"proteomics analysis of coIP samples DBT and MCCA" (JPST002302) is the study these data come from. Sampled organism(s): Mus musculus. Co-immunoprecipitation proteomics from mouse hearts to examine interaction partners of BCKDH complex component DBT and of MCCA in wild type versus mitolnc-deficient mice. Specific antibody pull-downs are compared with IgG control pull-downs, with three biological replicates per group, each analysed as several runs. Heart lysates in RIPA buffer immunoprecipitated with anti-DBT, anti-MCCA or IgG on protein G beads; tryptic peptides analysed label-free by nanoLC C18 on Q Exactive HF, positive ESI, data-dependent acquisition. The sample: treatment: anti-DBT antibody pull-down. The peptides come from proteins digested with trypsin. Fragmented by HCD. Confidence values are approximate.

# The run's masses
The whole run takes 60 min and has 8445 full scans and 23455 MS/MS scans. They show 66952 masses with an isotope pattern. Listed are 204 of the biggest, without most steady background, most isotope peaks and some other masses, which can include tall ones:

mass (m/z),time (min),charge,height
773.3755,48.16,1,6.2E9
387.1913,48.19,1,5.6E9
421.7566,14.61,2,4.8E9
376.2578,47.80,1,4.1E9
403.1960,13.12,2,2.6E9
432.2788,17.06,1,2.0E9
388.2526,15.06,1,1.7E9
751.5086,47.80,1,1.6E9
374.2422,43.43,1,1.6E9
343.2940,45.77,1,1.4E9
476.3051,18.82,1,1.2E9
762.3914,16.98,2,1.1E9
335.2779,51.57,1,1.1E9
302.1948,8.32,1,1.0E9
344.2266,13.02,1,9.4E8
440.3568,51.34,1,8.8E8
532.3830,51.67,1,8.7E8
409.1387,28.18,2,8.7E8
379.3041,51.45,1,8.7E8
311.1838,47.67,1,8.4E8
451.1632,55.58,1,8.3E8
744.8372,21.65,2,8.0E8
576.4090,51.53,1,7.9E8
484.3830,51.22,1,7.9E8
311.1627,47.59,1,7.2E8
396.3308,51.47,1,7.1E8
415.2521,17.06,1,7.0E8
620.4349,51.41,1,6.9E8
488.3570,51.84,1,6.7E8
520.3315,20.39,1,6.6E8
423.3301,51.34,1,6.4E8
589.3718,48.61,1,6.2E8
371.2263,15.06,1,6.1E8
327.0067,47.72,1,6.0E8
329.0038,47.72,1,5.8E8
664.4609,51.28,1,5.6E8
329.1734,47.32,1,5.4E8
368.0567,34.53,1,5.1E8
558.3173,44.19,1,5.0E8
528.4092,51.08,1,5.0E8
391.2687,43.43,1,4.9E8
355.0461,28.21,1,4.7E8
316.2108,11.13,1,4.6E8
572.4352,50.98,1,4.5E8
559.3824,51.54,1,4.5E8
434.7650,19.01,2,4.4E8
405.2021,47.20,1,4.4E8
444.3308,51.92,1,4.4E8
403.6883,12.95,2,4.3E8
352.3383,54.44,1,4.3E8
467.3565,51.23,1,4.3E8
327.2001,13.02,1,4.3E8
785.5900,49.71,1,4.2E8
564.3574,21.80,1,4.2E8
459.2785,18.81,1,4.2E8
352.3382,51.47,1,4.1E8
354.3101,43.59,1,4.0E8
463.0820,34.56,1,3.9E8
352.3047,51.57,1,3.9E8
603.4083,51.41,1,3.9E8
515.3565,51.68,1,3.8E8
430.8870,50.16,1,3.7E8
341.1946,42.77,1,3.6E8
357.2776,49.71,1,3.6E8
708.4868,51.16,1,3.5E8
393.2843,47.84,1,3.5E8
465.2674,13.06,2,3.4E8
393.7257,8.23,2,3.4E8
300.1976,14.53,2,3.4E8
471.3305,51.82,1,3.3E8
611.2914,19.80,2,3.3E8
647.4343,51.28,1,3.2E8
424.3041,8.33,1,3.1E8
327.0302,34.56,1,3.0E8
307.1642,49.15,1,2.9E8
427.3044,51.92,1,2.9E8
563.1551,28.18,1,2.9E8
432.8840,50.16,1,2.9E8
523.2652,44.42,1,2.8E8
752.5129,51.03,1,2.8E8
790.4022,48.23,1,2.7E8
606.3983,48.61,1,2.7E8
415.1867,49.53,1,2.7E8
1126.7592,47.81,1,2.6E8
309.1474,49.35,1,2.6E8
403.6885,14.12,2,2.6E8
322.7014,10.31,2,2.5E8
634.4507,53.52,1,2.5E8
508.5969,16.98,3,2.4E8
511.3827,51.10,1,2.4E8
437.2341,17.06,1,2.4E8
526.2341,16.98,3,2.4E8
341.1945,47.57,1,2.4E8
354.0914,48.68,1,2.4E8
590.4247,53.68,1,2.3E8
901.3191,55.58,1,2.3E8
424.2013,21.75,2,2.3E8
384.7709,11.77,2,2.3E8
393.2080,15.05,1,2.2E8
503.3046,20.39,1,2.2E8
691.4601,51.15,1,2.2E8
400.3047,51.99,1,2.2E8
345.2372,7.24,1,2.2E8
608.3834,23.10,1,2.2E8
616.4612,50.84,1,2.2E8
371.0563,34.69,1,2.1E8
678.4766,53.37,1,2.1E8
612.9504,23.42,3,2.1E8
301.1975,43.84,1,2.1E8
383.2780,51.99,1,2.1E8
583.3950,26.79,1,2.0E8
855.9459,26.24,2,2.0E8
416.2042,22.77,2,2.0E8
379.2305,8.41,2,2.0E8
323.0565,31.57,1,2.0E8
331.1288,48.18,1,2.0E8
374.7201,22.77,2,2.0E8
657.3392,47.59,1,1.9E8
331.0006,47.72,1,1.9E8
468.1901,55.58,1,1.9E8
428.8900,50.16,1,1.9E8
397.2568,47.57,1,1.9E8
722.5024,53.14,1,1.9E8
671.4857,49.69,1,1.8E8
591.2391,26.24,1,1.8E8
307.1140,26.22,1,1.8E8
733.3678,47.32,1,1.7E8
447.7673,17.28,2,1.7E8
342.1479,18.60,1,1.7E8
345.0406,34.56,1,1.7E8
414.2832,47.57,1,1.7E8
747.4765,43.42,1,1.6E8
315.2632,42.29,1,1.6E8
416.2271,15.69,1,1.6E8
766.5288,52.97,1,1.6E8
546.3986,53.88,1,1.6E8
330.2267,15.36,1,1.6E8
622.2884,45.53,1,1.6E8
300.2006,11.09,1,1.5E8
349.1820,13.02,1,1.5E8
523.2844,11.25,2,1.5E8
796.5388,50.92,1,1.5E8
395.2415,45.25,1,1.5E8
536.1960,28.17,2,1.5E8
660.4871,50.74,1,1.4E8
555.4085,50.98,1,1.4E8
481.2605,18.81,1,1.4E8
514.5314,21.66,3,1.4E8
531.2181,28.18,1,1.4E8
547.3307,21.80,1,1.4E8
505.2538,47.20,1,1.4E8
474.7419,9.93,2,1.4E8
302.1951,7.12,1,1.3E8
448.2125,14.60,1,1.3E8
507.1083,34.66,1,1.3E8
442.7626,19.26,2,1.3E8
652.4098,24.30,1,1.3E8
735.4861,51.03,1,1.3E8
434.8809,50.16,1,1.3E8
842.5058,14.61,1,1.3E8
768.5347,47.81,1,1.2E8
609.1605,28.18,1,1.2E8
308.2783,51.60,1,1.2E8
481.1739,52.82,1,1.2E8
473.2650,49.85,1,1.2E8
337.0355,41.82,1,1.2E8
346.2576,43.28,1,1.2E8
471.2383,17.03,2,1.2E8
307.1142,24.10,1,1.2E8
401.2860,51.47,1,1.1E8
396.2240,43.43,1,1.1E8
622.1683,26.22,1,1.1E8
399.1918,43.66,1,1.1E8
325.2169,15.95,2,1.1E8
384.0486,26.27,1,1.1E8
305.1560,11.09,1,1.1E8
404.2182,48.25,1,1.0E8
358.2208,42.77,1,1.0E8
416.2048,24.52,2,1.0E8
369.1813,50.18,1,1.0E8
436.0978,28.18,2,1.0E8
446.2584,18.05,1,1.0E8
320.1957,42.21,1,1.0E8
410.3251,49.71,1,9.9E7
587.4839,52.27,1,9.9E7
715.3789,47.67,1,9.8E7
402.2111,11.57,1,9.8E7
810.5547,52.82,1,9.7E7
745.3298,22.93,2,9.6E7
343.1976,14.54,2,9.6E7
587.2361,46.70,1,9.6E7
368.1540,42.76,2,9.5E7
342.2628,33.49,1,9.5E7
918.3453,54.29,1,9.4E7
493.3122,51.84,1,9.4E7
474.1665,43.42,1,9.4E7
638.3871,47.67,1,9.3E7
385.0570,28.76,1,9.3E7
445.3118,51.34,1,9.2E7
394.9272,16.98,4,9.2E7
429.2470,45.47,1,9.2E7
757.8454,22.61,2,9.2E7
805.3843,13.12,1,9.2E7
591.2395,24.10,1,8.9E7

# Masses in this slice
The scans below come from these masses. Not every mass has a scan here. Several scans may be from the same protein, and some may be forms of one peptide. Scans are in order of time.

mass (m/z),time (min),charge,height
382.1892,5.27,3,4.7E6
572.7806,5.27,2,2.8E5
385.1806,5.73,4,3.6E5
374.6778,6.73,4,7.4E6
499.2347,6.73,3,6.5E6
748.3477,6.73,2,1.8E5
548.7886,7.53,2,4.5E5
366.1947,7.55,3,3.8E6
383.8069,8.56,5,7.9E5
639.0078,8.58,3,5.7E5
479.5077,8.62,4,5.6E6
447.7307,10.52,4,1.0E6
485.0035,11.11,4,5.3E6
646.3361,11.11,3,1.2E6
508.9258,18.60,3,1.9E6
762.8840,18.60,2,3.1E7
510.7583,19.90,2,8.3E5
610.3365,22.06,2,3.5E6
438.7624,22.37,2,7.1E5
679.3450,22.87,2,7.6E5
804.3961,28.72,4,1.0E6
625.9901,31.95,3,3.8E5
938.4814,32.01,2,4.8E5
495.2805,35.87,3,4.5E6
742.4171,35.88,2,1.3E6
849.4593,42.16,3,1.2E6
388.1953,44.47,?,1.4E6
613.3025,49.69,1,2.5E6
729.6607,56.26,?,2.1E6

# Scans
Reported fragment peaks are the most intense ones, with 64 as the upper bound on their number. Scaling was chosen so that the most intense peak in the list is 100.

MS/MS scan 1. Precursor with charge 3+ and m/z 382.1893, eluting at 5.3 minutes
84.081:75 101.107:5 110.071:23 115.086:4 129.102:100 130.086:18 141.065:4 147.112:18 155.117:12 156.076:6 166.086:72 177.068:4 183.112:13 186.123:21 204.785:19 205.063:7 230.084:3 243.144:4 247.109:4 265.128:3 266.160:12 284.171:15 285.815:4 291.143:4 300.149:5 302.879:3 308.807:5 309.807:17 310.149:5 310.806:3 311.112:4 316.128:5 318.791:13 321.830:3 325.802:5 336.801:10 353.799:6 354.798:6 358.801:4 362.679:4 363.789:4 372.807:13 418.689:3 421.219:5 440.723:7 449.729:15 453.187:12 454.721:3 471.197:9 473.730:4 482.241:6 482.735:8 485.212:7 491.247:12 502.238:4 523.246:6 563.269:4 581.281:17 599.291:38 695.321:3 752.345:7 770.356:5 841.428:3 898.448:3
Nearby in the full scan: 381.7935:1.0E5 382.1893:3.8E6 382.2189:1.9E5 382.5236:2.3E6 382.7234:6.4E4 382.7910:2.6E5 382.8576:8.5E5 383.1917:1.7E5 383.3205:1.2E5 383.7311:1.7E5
Fragment annotation:
m/z 147.112: y1
m/z 284.171: y2
m/z 502.238: y3
m/z 599.291: y4
m/z 300.149: y4^2
m/z 841.428: y7
m/z 421.219: y7^2
m/z 898.448: y8
m/z 449.729: y8^2
m/z 523.246: y9^2
m/z 247.109: b2
m/z 129.102: y1-H2O
m/z 130.086: y1-NH3
m/z 266.160: y2-H2O
m/z 485.212: y3-NH3
m/z 581.281: y4-H2O
m/z 491.247: y9-CH4SO^2
m/z 183.112: b2-CH4SO
m/z 265.128: b6-NH3^2
m/z 243.144: GGK internal
m/z 453.187: PW(+31.99)H internal
m/z 84.081: imm. K-NH3
m/z 101.107: imm. K
m/z 110.071: imm. H
Peptide: VM(+15.99)GGGKPW(+31.99)HK
Confidence in the match: 90%
Protein: Cysteine and glycine-rich protein 3 (Csrp3, P50462)

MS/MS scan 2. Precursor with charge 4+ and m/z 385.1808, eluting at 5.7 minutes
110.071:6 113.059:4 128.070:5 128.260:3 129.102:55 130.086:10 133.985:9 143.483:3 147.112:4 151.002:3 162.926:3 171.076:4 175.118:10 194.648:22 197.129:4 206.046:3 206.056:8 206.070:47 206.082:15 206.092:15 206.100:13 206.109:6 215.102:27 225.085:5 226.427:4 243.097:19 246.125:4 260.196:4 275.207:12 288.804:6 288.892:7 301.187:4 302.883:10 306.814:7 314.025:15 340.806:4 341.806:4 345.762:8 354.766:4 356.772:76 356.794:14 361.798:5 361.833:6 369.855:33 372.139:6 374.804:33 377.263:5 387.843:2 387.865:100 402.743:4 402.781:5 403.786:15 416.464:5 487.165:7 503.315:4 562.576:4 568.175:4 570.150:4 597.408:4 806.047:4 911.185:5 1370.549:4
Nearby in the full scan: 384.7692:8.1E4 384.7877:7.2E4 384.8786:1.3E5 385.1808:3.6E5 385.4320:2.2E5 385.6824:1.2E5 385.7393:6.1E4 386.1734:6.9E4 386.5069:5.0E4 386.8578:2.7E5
Fragment annotation:
m/z 147.112: y1
m/z 275.207: y2
m/z 194.648: y3^2
m/z 503.315: y4
m/z 243.097: b2
m/z 372.139: b3
m/z 487.165: b4
m/z 129.102: y1-H2O
m/z 130.086: y1-NH3
m/z 225.085: b2-H2O
m/z 215.102: a2
Peptide: (+26.02)-SEEDM(+15.99)KGSEDLKK
Confidence in the match: 70%
Protein: Myoglobin (Mb, P04247), if the peptide is right

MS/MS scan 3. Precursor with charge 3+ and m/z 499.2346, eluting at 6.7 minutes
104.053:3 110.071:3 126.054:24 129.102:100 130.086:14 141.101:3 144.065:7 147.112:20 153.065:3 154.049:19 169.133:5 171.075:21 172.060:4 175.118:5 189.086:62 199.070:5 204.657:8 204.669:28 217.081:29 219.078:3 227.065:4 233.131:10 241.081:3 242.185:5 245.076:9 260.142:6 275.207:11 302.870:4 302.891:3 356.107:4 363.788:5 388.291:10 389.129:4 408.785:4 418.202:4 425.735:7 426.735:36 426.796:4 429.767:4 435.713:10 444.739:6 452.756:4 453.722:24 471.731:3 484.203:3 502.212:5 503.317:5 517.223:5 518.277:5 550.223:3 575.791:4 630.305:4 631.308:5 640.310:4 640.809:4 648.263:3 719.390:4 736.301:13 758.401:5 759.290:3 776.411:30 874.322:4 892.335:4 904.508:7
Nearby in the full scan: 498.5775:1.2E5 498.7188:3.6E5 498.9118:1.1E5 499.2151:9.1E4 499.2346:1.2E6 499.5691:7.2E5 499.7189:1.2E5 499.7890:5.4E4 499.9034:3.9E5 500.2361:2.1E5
Fragment annotation:
m/z 147.112: y1
m/z 275.207: y2
m/z 388.291: y3
m/z 503.317: y4
m/z 719.390: y6
m/z 776.411: y7
m/z 904.508: y8
m/z 452.756: y8^2
m/z 518.277: y9^2
m/z 575.791: y10^2
m/z 640.310: y11^2
m/z 217.081: b2
m/z 129.102: y1-H2O
m/z 130.086: y1-NH3
m/z 758.401: y7-H2O
m/z 631.308: y11-H2O^2
m/z 199.070: b2-H2O
m/z 759.290: b7-H2O
m/z 189.086: a2
m/z 389.129: GSED internal
m/z 104.053: imm. M
m/z 640.809: y11^2 13C
Peptide: SEEDMKGSEDLKK
Confidence in the match: 99%
Protein: Myoglobin (Mb, P04247)

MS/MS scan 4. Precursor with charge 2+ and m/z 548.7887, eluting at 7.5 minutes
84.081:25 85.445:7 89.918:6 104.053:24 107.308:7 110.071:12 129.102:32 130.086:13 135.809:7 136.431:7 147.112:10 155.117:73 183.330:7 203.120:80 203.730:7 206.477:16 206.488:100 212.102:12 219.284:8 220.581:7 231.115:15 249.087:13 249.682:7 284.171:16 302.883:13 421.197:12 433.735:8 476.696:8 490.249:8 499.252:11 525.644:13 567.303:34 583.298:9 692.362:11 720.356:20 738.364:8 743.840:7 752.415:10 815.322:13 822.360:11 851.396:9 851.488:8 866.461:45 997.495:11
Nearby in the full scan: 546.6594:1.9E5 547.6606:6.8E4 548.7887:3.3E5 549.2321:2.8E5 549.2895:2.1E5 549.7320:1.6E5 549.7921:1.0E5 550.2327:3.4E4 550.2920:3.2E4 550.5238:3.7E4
Against scan 1, the neutral mass is about 47.98 Da lighter. Recurring here: that scan's y1 and y2. Moved by the same mass, divided by the ion's charge: that scan's y9^2 to 499.252.
Fragment annotation:
m/z 147.112: y1
m/z 284.171: y2
m/z 567.303: y4
m/z 752.415: y6
m/z 866.461: y8
m/z 433.735: y8^2
m/z 997.495: y9
m/z 499.252: y9^2
m/z 231.115: b2
m/z 129.102: y1-H2O
m/z 130.086: y1-NH3
m/z 203.120: a2
m/z 421.197: PWH internal
m/z 84.081: imm. K-NH3
m/z 104.053: imm. M
m/z 110.071: imm. H
Peptide: VMGGGKPWHK
Confidence in the match: 99%
Protein: Cysteine and glycine-rich protein 3 (Csrp3, P50462)

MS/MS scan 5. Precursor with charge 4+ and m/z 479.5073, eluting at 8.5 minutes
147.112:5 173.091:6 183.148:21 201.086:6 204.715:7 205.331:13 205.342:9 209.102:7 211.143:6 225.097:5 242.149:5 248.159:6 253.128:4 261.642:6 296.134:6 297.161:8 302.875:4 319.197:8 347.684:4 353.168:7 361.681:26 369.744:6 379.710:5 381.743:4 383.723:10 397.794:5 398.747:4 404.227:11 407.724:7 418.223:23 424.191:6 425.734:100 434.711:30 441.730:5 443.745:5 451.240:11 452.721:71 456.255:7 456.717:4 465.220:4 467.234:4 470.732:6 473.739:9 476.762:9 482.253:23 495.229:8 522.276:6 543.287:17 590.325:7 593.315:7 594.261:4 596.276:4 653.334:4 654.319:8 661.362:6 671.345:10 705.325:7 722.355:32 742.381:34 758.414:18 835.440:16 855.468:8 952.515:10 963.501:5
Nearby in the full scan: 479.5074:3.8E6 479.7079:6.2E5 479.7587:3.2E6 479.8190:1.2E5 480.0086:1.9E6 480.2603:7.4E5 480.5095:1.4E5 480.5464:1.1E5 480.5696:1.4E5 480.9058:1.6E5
Fragment annotation:
m/z 147.112: y1
m/z 248.159: y2
m/z 319.197: y3
m/z 456.255: y4
m/z 543.287: y5
m/z 671.345: y6
m/z 742.381: y7
m/z 855.468: y8
m/z 952.515: y9
m/z 476.762: y9^2
m/z 451.240: b4
m/z 522.276: b5
m/z 261.642: b5^2
m/z 593.315: b6
m/z 297.161: b6^2
m/z 722.355: b7
m/z 361.681: b7^2
m/z 835.440: b8
m/z 418.223: b8^2
m/z 963.501: b9
m/z 482.253: b9^2
m/z 653.334: y6-H2O
m/z 654.319: y6-NH3
m/z 253.128: b5-NH3^2
m/z 705.325: b7-NH3
m/z 353.168: b7-NH3^2
m/z 473.739: b9-NH3^2
m/z 173.091: AT internal
m/z 183.148: PL-CO internal
m/z 201.086: AE internal
m/z 209.102: HA internal
m/z 211.143: PL internal
m/z 225.097: SH internal
m/z 242.149: IQ internal
m/z 296.134: SHA internal
m/z 424.191: AQSH internal
Peptide: KGQHAAEIQPLAQSHATK
Confidence in the match: 99%
Protein: Myoglobin (Mb, P04247)

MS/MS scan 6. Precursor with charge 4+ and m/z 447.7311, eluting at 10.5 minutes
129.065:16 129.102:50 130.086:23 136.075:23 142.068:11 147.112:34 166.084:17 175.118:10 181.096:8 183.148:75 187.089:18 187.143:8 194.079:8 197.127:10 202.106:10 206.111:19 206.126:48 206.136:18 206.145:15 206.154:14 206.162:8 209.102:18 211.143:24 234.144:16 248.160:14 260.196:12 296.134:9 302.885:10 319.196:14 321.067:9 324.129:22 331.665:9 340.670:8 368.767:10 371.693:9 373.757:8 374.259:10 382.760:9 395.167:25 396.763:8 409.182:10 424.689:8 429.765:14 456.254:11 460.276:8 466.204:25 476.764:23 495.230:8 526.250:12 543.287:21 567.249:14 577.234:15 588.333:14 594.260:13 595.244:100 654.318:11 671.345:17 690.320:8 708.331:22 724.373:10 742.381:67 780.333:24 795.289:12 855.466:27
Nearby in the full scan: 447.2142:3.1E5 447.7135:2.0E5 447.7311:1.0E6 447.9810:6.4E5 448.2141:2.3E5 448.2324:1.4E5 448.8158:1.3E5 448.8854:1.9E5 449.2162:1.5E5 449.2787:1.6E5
Relative to scan 5, the neutral mass is about 127.10 Da lighter. The peaks in common include that scan's y2, y3, y4, y5, y6, y7, y8 and y9^2. Shifted by that mass: scan 5's b4 to 324.129 (b3 here), b5 to 395.167 (b4 here), b6 to 466.204 (b5 here), b7 to 595.244 (b6 here), b8 to 708.331 (b7 here).
Fragment annotation:
m/z 147.112: y1
m/z 248.160: y2
m/z 319.196: y3
m/z 456.254: y4
m/z 543.287: y5
m/z 671.345: y6
m/z 742.381: y7
m/z 371.693: y7^2
m/z 855.466: y8
m/z 476.764: y9^2
m/z 324.129: b3
m/z 395.167: b4
m/z 466.204: b5
m/z 595.244: b6
m/z 708.331: b7
m/z 129.102: y1-H2O
m/z 130.086: y1-NH3
m/z 654.318: y6-NH3
m/z 724.373: y7-H2O
m/z 588.333: y11-H2O^2
m/z 577.234: b6-H2O
m/z 690.320: b7-H2O
m/z 296.134: a3
m/z 567.249: a6
m/z 183.148: PL-CO internal
m/z 209.102: HA internal
m/z 211.143: PL internal
m/z 409.182: Q(+0.98)HAA internal
Peptide: GQ(+0.98)HAAEIQPLAQSHATK
Confidence in the match: 95%
Protein: Myoglobin (Mb, P04247)

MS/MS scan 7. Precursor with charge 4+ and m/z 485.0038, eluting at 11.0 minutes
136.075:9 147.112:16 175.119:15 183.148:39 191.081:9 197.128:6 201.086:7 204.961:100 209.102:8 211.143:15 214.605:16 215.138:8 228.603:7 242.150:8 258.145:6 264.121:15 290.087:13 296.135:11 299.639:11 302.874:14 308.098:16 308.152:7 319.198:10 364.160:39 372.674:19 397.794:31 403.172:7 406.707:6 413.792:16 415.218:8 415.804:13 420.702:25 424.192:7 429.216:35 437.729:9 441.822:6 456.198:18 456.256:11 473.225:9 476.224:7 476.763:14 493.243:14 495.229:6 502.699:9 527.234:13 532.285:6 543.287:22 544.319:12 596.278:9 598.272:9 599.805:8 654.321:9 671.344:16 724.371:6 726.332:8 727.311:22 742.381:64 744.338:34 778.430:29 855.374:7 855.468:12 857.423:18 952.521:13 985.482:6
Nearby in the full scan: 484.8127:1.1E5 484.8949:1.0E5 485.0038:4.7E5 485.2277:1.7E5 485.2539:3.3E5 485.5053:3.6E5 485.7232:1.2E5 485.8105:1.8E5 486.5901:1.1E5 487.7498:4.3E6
Fragment annotation: nothing assigned
Peptide: no reliable match

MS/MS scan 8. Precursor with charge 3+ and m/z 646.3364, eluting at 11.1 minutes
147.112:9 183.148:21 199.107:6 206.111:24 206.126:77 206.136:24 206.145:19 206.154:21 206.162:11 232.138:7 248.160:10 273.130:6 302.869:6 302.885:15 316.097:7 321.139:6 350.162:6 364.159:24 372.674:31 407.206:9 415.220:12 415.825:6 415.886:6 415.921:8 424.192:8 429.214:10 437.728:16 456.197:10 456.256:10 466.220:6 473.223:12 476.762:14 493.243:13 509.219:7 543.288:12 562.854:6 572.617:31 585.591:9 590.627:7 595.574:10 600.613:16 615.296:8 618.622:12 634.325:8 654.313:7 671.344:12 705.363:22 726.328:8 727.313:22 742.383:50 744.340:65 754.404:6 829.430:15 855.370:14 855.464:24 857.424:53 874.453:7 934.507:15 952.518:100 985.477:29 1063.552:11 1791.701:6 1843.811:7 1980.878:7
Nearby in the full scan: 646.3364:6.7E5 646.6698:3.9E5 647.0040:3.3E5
Fragment annotation: nothing assigned
Peptide: no confident match

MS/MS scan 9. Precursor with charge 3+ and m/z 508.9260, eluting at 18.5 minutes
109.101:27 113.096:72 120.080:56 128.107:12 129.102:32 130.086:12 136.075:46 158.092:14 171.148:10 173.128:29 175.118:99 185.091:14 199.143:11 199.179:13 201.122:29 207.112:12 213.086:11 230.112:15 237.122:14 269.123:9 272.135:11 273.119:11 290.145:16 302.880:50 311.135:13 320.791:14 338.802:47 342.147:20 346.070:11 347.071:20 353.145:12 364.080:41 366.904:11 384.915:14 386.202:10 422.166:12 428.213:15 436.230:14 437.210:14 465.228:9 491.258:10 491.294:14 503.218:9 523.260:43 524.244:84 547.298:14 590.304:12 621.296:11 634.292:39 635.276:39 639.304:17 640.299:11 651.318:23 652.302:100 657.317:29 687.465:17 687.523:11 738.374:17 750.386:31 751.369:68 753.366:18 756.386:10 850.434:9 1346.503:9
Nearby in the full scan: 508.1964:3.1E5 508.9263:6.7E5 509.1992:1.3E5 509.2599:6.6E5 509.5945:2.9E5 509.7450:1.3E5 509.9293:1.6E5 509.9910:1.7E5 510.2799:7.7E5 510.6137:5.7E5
Fragment annotation:
m/z 175.118: y1
m/z 290.145: y2
m/z 437.210: y3
m/z 524.244: y4
m/z 652.302: y5
m/z 751.369: y6
m/z 850.434: y7
m/z 201.122: b2
m/z 386.202: b4
m/z 158.092: y1-NH3
m/z 272.135: y2-H2O
m/z 273.119: y2-NH3
m/z 634.292: y5-H2O
m/z 635.276: y5-NH3
m/z 657.317: b7-H2O
m/z 756.386: b8-H2O
m/z 173.128: a2
m/z 171.148: VV-CO internal
m/z 199.143: VV internal
m/z 230.112: TQ internal
m/z 120.080: imm. F
Peptide: VTQGTTSVVQSFN(+0.98)R
Confidence in the match: 98%

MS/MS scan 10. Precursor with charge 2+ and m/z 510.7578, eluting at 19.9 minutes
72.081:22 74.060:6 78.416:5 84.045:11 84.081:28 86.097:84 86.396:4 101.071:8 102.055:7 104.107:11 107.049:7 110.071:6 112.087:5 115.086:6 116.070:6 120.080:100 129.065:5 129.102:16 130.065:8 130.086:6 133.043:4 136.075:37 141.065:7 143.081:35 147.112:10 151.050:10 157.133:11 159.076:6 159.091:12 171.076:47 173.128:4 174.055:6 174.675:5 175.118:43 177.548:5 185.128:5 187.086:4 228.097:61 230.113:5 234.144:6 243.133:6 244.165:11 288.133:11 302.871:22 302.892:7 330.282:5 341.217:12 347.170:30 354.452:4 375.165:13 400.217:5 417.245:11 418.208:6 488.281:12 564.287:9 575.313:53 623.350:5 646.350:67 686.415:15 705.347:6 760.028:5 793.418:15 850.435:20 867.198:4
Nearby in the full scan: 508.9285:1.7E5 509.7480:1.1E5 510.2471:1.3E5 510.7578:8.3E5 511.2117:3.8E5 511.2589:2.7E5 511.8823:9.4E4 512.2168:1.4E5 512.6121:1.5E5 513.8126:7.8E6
Fragment annotation:
m/z 175.118: y1
m/z 417.245: y3
m/z 488.281: y4
m/z 575.313: y5
m/z 646.350: y6
m/z 793.418: y7
m/z 850.435: y8
m/z 171.076: b2
m/z 228.097: b3
m/z 375.165: b4
m/z 400.217: y3-NH3
m/z 143.081: a2
m/z 347.170: a4
m/z 141.065: AS-H2O internal
m/z 157.133: AL-CO internal
m/z 159.076: AS internal
m/z 185.128: AL internal
m/z 230.113: ASA internal
m/z 243.133: LE internal
m/z 84.045: imm. E-H2O
m/z 86.097: imm. L/I
m/z 102.055: imm. E
m/z 112.087: imm. R-NH3
m/z 120.080: imm. F
Peptide: (+26.02)-SGGFASALER
Confidence in the match: 85%
Protein: Small ribosomal subunit protein bS1m (Mrps28, Q9CY16)

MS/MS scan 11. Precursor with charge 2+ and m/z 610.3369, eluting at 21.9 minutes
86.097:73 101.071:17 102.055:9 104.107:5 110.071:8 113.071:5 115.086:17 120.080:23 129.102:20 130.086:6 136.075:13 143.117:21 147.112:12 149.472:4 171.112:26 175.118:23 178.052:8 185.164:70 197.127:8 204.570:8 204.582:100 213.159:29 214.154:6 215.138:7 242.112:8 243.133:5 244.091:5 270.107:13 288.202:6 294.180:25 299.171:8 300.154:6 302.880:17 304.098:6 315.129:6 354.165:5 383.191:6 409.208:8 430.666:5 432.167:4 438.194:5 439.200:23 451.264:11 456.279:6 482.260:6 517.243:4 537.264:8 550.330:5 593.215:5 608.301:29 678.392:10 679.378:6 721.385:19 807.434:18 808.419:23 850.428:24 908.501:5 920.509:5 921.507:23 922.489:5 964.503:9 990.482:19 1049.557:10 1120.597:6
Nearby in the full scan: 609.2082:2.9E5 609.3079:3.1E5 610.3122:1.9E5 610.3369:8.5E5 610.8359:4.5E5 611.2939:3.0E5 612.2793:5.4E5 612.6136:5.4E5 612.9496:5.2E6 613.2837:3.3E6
Fragment annotation:
m/z 175.118: y1
m/z 288.202: y2
m/z 451.264: y3
m/z 550.330: y4
m/z 679.378: y5
m/z 808.419: y6
m/z 921.507: y7
m/z 1049.557: y8
m/z 1120.597: y9
m/z 171.112: b2
m/z 299.171: b3
m/z 143.117: a2
m/z 86.097: imm. L/I
m/z 101.071: imm. Q
m/z 102.055: imm. E
m/z 136.075: imm. Y
Peptide: VAQLEQ(+0.98)VYIR
Confidence in the match: 50%
Alternatives: VAQ(+0.98)LEQVYIR, probability 45%
The peaks do not settle the modification site.
Protein: Small nuclear ribonucleoprotein Sm D3 (Snrpd3, P62320)

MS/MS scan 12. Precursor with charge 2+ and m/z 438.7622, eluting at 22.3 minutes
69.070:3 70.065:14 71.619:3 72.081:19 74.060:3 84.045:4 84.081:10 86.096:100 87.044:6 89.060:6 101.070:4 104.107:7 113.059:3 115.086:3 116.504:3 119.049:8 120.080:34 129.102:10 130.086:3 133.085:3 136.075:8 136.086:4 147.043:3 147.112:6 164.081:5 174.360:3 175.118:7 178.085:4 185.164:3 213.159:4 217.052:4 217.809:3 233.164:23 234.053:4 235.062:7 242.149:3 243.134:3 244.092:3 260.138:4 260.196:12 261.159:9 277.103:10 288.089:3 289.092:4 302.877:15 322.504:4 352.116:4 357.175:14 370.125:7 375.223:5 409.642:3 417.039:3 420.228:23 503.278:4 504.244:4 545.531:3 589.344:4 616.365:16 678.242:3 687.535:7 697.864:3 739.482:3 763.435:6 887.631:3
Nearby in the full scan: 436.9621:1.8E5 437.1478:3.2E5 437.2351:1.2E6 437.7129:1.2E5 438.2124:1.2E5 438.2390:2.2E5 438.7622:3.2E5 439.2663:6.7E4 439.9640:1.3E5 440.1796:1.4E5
Fragment annotation:
m/z 147.112: y1
m/z 260.196: y2
m/z 375.223: y3
m/z 503.278: y4
m/z 616.365: y5
m/z 763.435: y6
m/z 261.159: b2
m/z 129.102: y1-H2O
m/z 130.086: y1-NH3
m/z 233.164: a2
m/z 242.149: LQ internal
m/z 244.092: QD internal
m/z 357.175: LQD internal
m/z 504.244: FLQD internal
m/z 84.045: imm. Q-NH3
m/z 84.081: imm. K-NH3
m/z 86.096: imm. L/I
m/z 101.070: imm. Q
m/z 120.080: imm. F
Peptide: IFLQDIK
Confidence in the match: 95%
Protein: Ferritin heavy chain (Fth1, P09528)

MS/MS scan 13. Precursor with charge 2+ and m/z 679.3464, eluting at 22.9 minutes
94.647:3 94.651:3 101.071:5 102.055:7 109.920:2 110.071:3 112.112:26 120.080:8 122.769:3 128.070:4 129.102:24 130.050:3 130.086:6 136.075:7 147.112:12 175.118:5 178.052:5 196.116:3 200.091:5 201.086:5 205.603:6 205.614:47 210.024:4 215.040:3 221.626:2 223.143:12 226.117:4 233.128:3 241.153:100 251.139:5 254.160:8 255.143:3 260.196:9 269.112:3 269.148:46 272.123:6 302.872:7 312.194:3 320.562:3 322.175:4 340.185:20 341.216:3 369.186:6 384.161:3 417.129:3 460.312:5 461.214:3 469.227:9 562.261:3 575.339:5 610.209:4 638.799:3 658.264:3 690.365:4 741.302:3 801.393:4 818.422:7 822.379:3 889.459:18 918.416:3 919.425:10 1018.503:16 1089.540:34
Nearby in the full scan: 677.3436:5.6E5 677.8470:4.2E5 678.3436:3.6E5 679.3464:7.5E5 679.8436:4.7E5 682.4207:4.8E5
Fragment annotation:
m/z 147.112: y1
m/z 260.196: y2
m/z 460.312: y4
m/z 575.339: y5
m/z 690.365: y6
m/z 818.422: y7
m/z 889.459: y8
m/z 1018.503: y9
m/z 1089.540: y10
m/z 269.148: b2
m/z 340.185: b3
m/z 469.227: b4
m/z 129.102: y1-H2O
m/z 130.086: y1-NH3
m/z 801.393: y7-NH3
m/z 251.139: b2-H2O
m/z 322.175: b3-H2O
m/z 128.070: a1
m/z 241.153: a2
m/z 312.194: a3
m/z 201.086: AE internal
m/z 272.123: AEA internal
m/z 101.071: imm. Q
m/z 102.055: imm. E
Peptide: (+26.02)-ELAEAQDDSILK
Confidence in the match: 85%
Protein: ATP synthase F(0) complex subunit e, mitochondrial (Atp5me, Q06185)

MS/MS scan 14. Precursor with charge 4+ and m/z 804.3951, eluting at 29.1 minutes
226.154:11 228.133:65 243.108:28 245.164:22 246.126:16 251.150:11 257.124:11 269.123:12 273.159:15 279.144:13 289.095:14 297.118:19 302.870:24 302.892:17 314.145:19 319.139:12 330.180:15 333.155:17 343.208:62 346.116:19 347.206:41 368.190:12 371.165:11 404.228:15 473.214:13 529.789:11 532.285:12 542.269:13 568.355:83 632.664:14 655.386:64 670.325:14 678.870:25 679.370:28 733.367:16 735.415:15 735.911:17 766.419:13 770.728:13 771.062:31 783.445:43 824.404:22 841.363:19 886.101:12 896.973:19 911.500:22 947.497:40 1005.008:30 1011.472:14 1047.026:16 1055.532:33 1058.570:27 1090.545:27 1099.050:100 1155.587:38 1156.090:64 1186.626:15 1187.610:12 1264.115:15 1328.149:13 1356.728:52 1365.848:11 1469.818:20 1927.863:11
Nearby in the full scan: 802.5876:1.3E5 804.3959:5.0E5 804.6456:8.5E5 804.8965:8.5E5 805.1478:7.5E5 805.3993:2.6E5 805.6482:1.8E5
Fragment annotation:
m/z 343.208: y3
m/z 568.355: y5
m/z 655.386: y6
m/z 783.445: y7
m/z 911.500: y8
m/z 1058.570: y9
m/z 529.789: y9^2
m/z 1186.626: y10
m/z 1356.728: y12
m/z 678.870: y12^2
m/z 1469.818: y13
m/z 735.415: y13^2
m/z 896.973: y16^2
m/z 947.497: y17^2
m/z 1005.008: y18^2
m/z 1055.532: y19^2
m/z 1099.050: y20^2
m/z 1155.587: y21^2
m/z 770.728: y21^3
m/z 1264.115: y23^2
m/z 1328.149: y25^2
m/z 228.133: b3
m/z 766.419: y7-NH3
m/z 1047.026: y19-NH3^2
m/z 1090.545: y20-NH3^2
m/z 542.269: b6-H2O
m/z 670.325: b8-H2O
m/z 226.154: PK internal
m/z 243.108: GQG internal
m/z 251.150: HL internal
m/z 257.124: QQ internal
m/z 289.095: AGC(+57.02) internal
m/z 314.145: GQGA internal
m/z 333.155: FGQ internal
m/z 346.116: GAGC(+57.02) internal
m/z 679.370: y12^2 13C
m/z 735.911: y13^2 13C
m/z 771.062: y21^3 13C
m/z 1156.090: y21^2 13C
Peptide: GIGFGQGAGC(+57.02)LSTDTGEHLGLQFQQSPKPAR
Confidence in the match: 99%
Protein: Cysteine and glycine-rich protein 3 (Csrp3, P50462)

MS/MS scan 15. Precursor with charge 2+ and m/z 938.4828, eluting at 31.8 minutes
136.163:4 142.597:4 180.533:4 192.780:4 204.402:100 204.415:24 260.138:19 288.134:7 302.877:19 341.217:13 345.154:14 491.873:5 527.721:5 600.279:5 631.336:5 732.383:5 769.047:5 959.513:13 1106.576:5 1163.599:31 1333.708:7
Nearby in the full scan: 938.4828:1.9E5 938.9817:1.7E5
Fragment annotation:
m/z 631.336: y5
m/z 732.383: y6
m/z 959.513: y9
m/z 1106.576: y10
m/z 1163.599: y11
m/z 1333.708: y13
m/z 288.134: b2
m/z 345.154: b3
m/z 600.279: b6
m/z 260.138: a2
Peptide: (+26.02)-NFGPTGIGFGGLTQQVEK
Confidence in the match: 85%
Protein: Cysteine and glycine-rich protein 3 (Csrp3, P50462)

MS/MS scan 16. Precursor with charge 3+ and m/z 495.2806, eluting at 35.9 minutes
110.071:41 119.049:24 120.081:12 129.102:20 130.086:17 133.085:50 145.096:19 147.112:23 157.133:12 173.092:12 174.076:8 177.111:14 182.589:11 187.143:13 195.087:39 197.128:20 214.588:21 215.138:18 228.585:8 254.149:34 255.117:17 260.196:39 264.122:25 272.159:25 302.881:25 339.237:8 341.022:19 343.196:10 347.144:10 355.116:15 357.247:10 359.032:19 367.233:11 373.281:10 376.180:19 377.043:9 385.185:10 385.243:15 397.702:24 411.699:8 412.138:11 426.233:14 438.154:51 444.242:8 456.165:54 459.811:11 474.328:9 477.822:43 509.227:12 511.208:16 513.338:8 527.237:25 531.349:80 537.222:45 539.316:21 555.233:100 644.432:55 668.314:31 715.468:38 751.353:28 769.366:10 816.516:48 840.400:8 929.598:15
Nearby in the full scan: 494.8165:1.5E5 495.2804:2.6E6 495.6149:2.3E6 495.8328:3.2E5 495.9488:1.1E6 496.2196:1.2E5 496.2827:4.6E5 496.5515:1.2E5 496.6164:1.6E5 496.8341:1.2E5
Fragment annotation:
m/z 147.112: y1
m/z 260.196: y2
m/z 373.281: y3
m/z 187.143: y3^2
m/z 474.328: y4
m/z 531.349: y5
m/z 644.432: y6
m/z 715.468: y7
m/z 816.516: y8
m/z 929.598: y9
m/z 195.087: b2
m/z 355.116: b3
m/z 456.165: b4
m/z 228.585: b4^2
m/z 555.233: b5
m/z 668.314: b6
m/z 769.366: b7
m/z 385.185: b7^2
m/z 840.400: b8
m/z 129.102: y1-H2O
m/z 130.086: y1-NH3
m/z 513.338: y5-H2O
m/z 438.154: b4-H2O
m/z 537.222: b5-H2O
m/z 751.353: b7-H2O
m/z 376.180: b7-H2O^2
m/z 411.699: b8-H2O^2
m/z 527.237: a5
m/z 145.096: TA-CO internal
m/z 173.092: TA internal
m/z 197.128: LT-H2O internal
m/z 215.138: LT internal
m/z 254.149: LGT-H2O internal
m/z 272.159: LGT internal
m/z 343.196: TALG internal
m/z 385.243: VLTA internal
m/z 110.071: imm. H
Peptide: HGC(+57.02)TVLTALGTILK
Confidence in the match: 99%
Protein: Myoglobin (Mb, P04247)

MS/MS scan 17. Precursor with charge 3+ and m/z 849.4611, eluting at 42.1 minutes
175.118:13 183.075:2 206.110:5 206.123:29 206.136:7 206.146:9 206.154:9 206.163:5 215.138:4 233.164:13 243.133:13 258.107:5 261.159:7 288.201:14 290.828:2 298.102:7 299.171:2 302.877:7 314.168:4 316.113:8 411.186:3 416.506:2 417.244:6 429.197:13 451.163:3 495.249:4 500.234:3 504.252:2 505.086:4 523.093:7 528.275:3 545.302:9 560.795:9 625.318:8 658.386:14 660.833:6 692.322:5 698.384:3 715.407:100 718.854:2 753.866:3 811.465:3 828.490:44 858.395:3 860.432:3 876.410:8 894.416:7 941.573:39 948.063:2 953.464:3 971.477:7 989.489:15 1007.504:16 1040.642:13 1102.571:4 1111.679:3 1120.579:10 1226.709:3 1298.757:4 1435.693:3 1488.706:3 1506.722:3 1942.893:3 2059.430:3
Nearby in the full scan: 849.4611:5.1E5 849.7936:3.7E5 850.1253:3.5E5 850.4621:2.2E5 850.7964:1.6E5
Fragment annotation:
m/z 175.118: y1
m/z 288.201: y2
m/z 417.244: y3
m/z 545.302: y4
m/z 658.386: y5
m/z 715.407: y6
m/z 828.490: y7
m/z 941.573: y8
m/z 1040.642: y9
m/z 1111.679: y10
m/z 1226.709: y11
m/z 261.159: b2
m/z 692.322: b7
m/z 894.416: b9
m/z 1007.504: b10
m/z 1120.579: b11
m/z 1435.693: b14
m/z 1506.722: b15
m/z 528.275: y4-NH3
m/z 698.384: y6-NH3
m/z 811.465: y7-NH3
m/z 876.410: b9-H2O
m/z 989.489: b10-H2O
m/z 1102.571: b11-H2O
m/z 1488.706: b15-H2O
m/z 233.164: a2
m/z 215.138: TI internal
m/z 243.133: LE internal
m/z 258.107: QE internal
m/z 298.102: EAD-H2O internal
m/z 299.171: GLQ internal
m/z 314.168: LEA internal
m/z 316.113: EAD internal
m/z 429.197: LEAD internal
Peptide: FLGGTTDTTILEADAVLLGLQEIR
Confidence in the match: 99%
Protein: Small ribosomal subunit protein bS1m (Mrps28, Q9CY16)

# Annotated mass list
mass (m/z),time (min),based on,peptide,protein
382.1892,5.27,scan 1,VM(+15.99)GGGKPW(+31.99)HK,Csrp3
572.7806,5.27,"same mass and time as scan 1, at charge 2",VM(+15.99)GGGKPW(+31.99)HK,Csrp3
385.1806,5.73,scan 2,(+26.02)-SEEDM(+15.99)KGSEDLKK (uncertain),"Mb, if the peptide is right"
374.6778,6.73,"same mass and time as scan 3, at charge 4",SEEDMKGSEDLKK,Mb
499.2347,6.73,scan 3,SEEDMKGSEDLKK,Mb
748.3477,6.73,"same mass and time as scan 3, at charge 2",SEEDMKGSEDLKK,Mb
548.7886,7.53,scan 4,VMGGGKPWHK,Csrp3
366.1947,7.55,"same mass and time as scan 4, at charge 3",VMGGGKPWHK,Csrp3
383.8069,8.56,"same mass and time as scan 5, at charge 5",KGQHAAEIQPLAQSHATK,Mb
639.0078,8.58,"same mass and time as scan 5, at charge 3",KGQHAAEIQPLAQSHATK,Mb
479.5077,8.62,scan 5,KGQHAAEIQPLAQSHATK,Mb
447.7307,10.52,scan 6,GQ(+0.98)HAAEIQPLAQSHATK,Mb
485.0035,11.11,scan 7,not assigned,-
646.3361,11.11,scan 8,not assigned,-
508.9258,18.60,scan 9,VTQGTTSVVQSFN(+0.98)R,-
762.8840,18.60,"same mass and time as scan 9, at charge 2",VTQGTTSVVQSFN(+0.98)R,-
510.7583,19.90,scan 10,(+26.02)-SGGFASALER,Mrps28
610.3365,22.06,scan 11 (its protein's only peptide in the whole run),VAQLEQ(+0.98)VYIR (site uncertain),Snrpd3 (rests on one peptide)
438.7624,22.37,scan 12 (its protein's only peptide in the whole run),IFLQDIK,Fth1 (rests on one peptide)
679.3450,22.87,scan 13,(+26.02)-ELAEAQDDSILK,Atp5me
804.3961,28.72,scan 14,GIGFGQGAGC(+57.02)LSTDTGEHLGLQFQQSPKPAR,Csrp3
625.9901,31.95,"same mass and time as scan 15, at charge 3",(+26.02)-NFGPTGIGFGGLTQQVEK,Csrp3
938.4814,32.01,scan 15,(+26.02)-NFGPTGIGFGGLTQQVEK,Csrp3
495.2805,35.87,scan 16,HGC(+57.02)TVLTALGTILK,Mb
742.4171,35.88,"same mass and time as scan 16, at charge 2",HGC(+57.02)TVLTALGTILK,Mb
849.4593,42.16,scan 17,FLGGTTDTTILEADAVLLGLQEIR,Mrps28
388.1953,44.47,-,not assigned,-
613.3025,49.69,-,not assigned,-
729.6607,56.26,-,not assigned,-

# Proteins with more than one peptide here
- Scans 1, 4, 14 and 15: 3 peptides of Cysteine and glycine-rich protein 3 (Csrp3, P50462). These scans cover residues 70-100, 133-142 and 175-192 of its 194 residues.
- Scans 3, 5, 6 and 16: 4 peptides of Myoglobin (Mb, P04247). These scans cover residues 52-78 and 80-97 of its 154 residues. Scan 2 may belong here too.
- Scans 10 and 17: 2 peptides of Small ribosomal subunit protein bS1m (Mrps28, Q9CY16). These scans cover residues 49-58 and 152-175 of its 186 residues.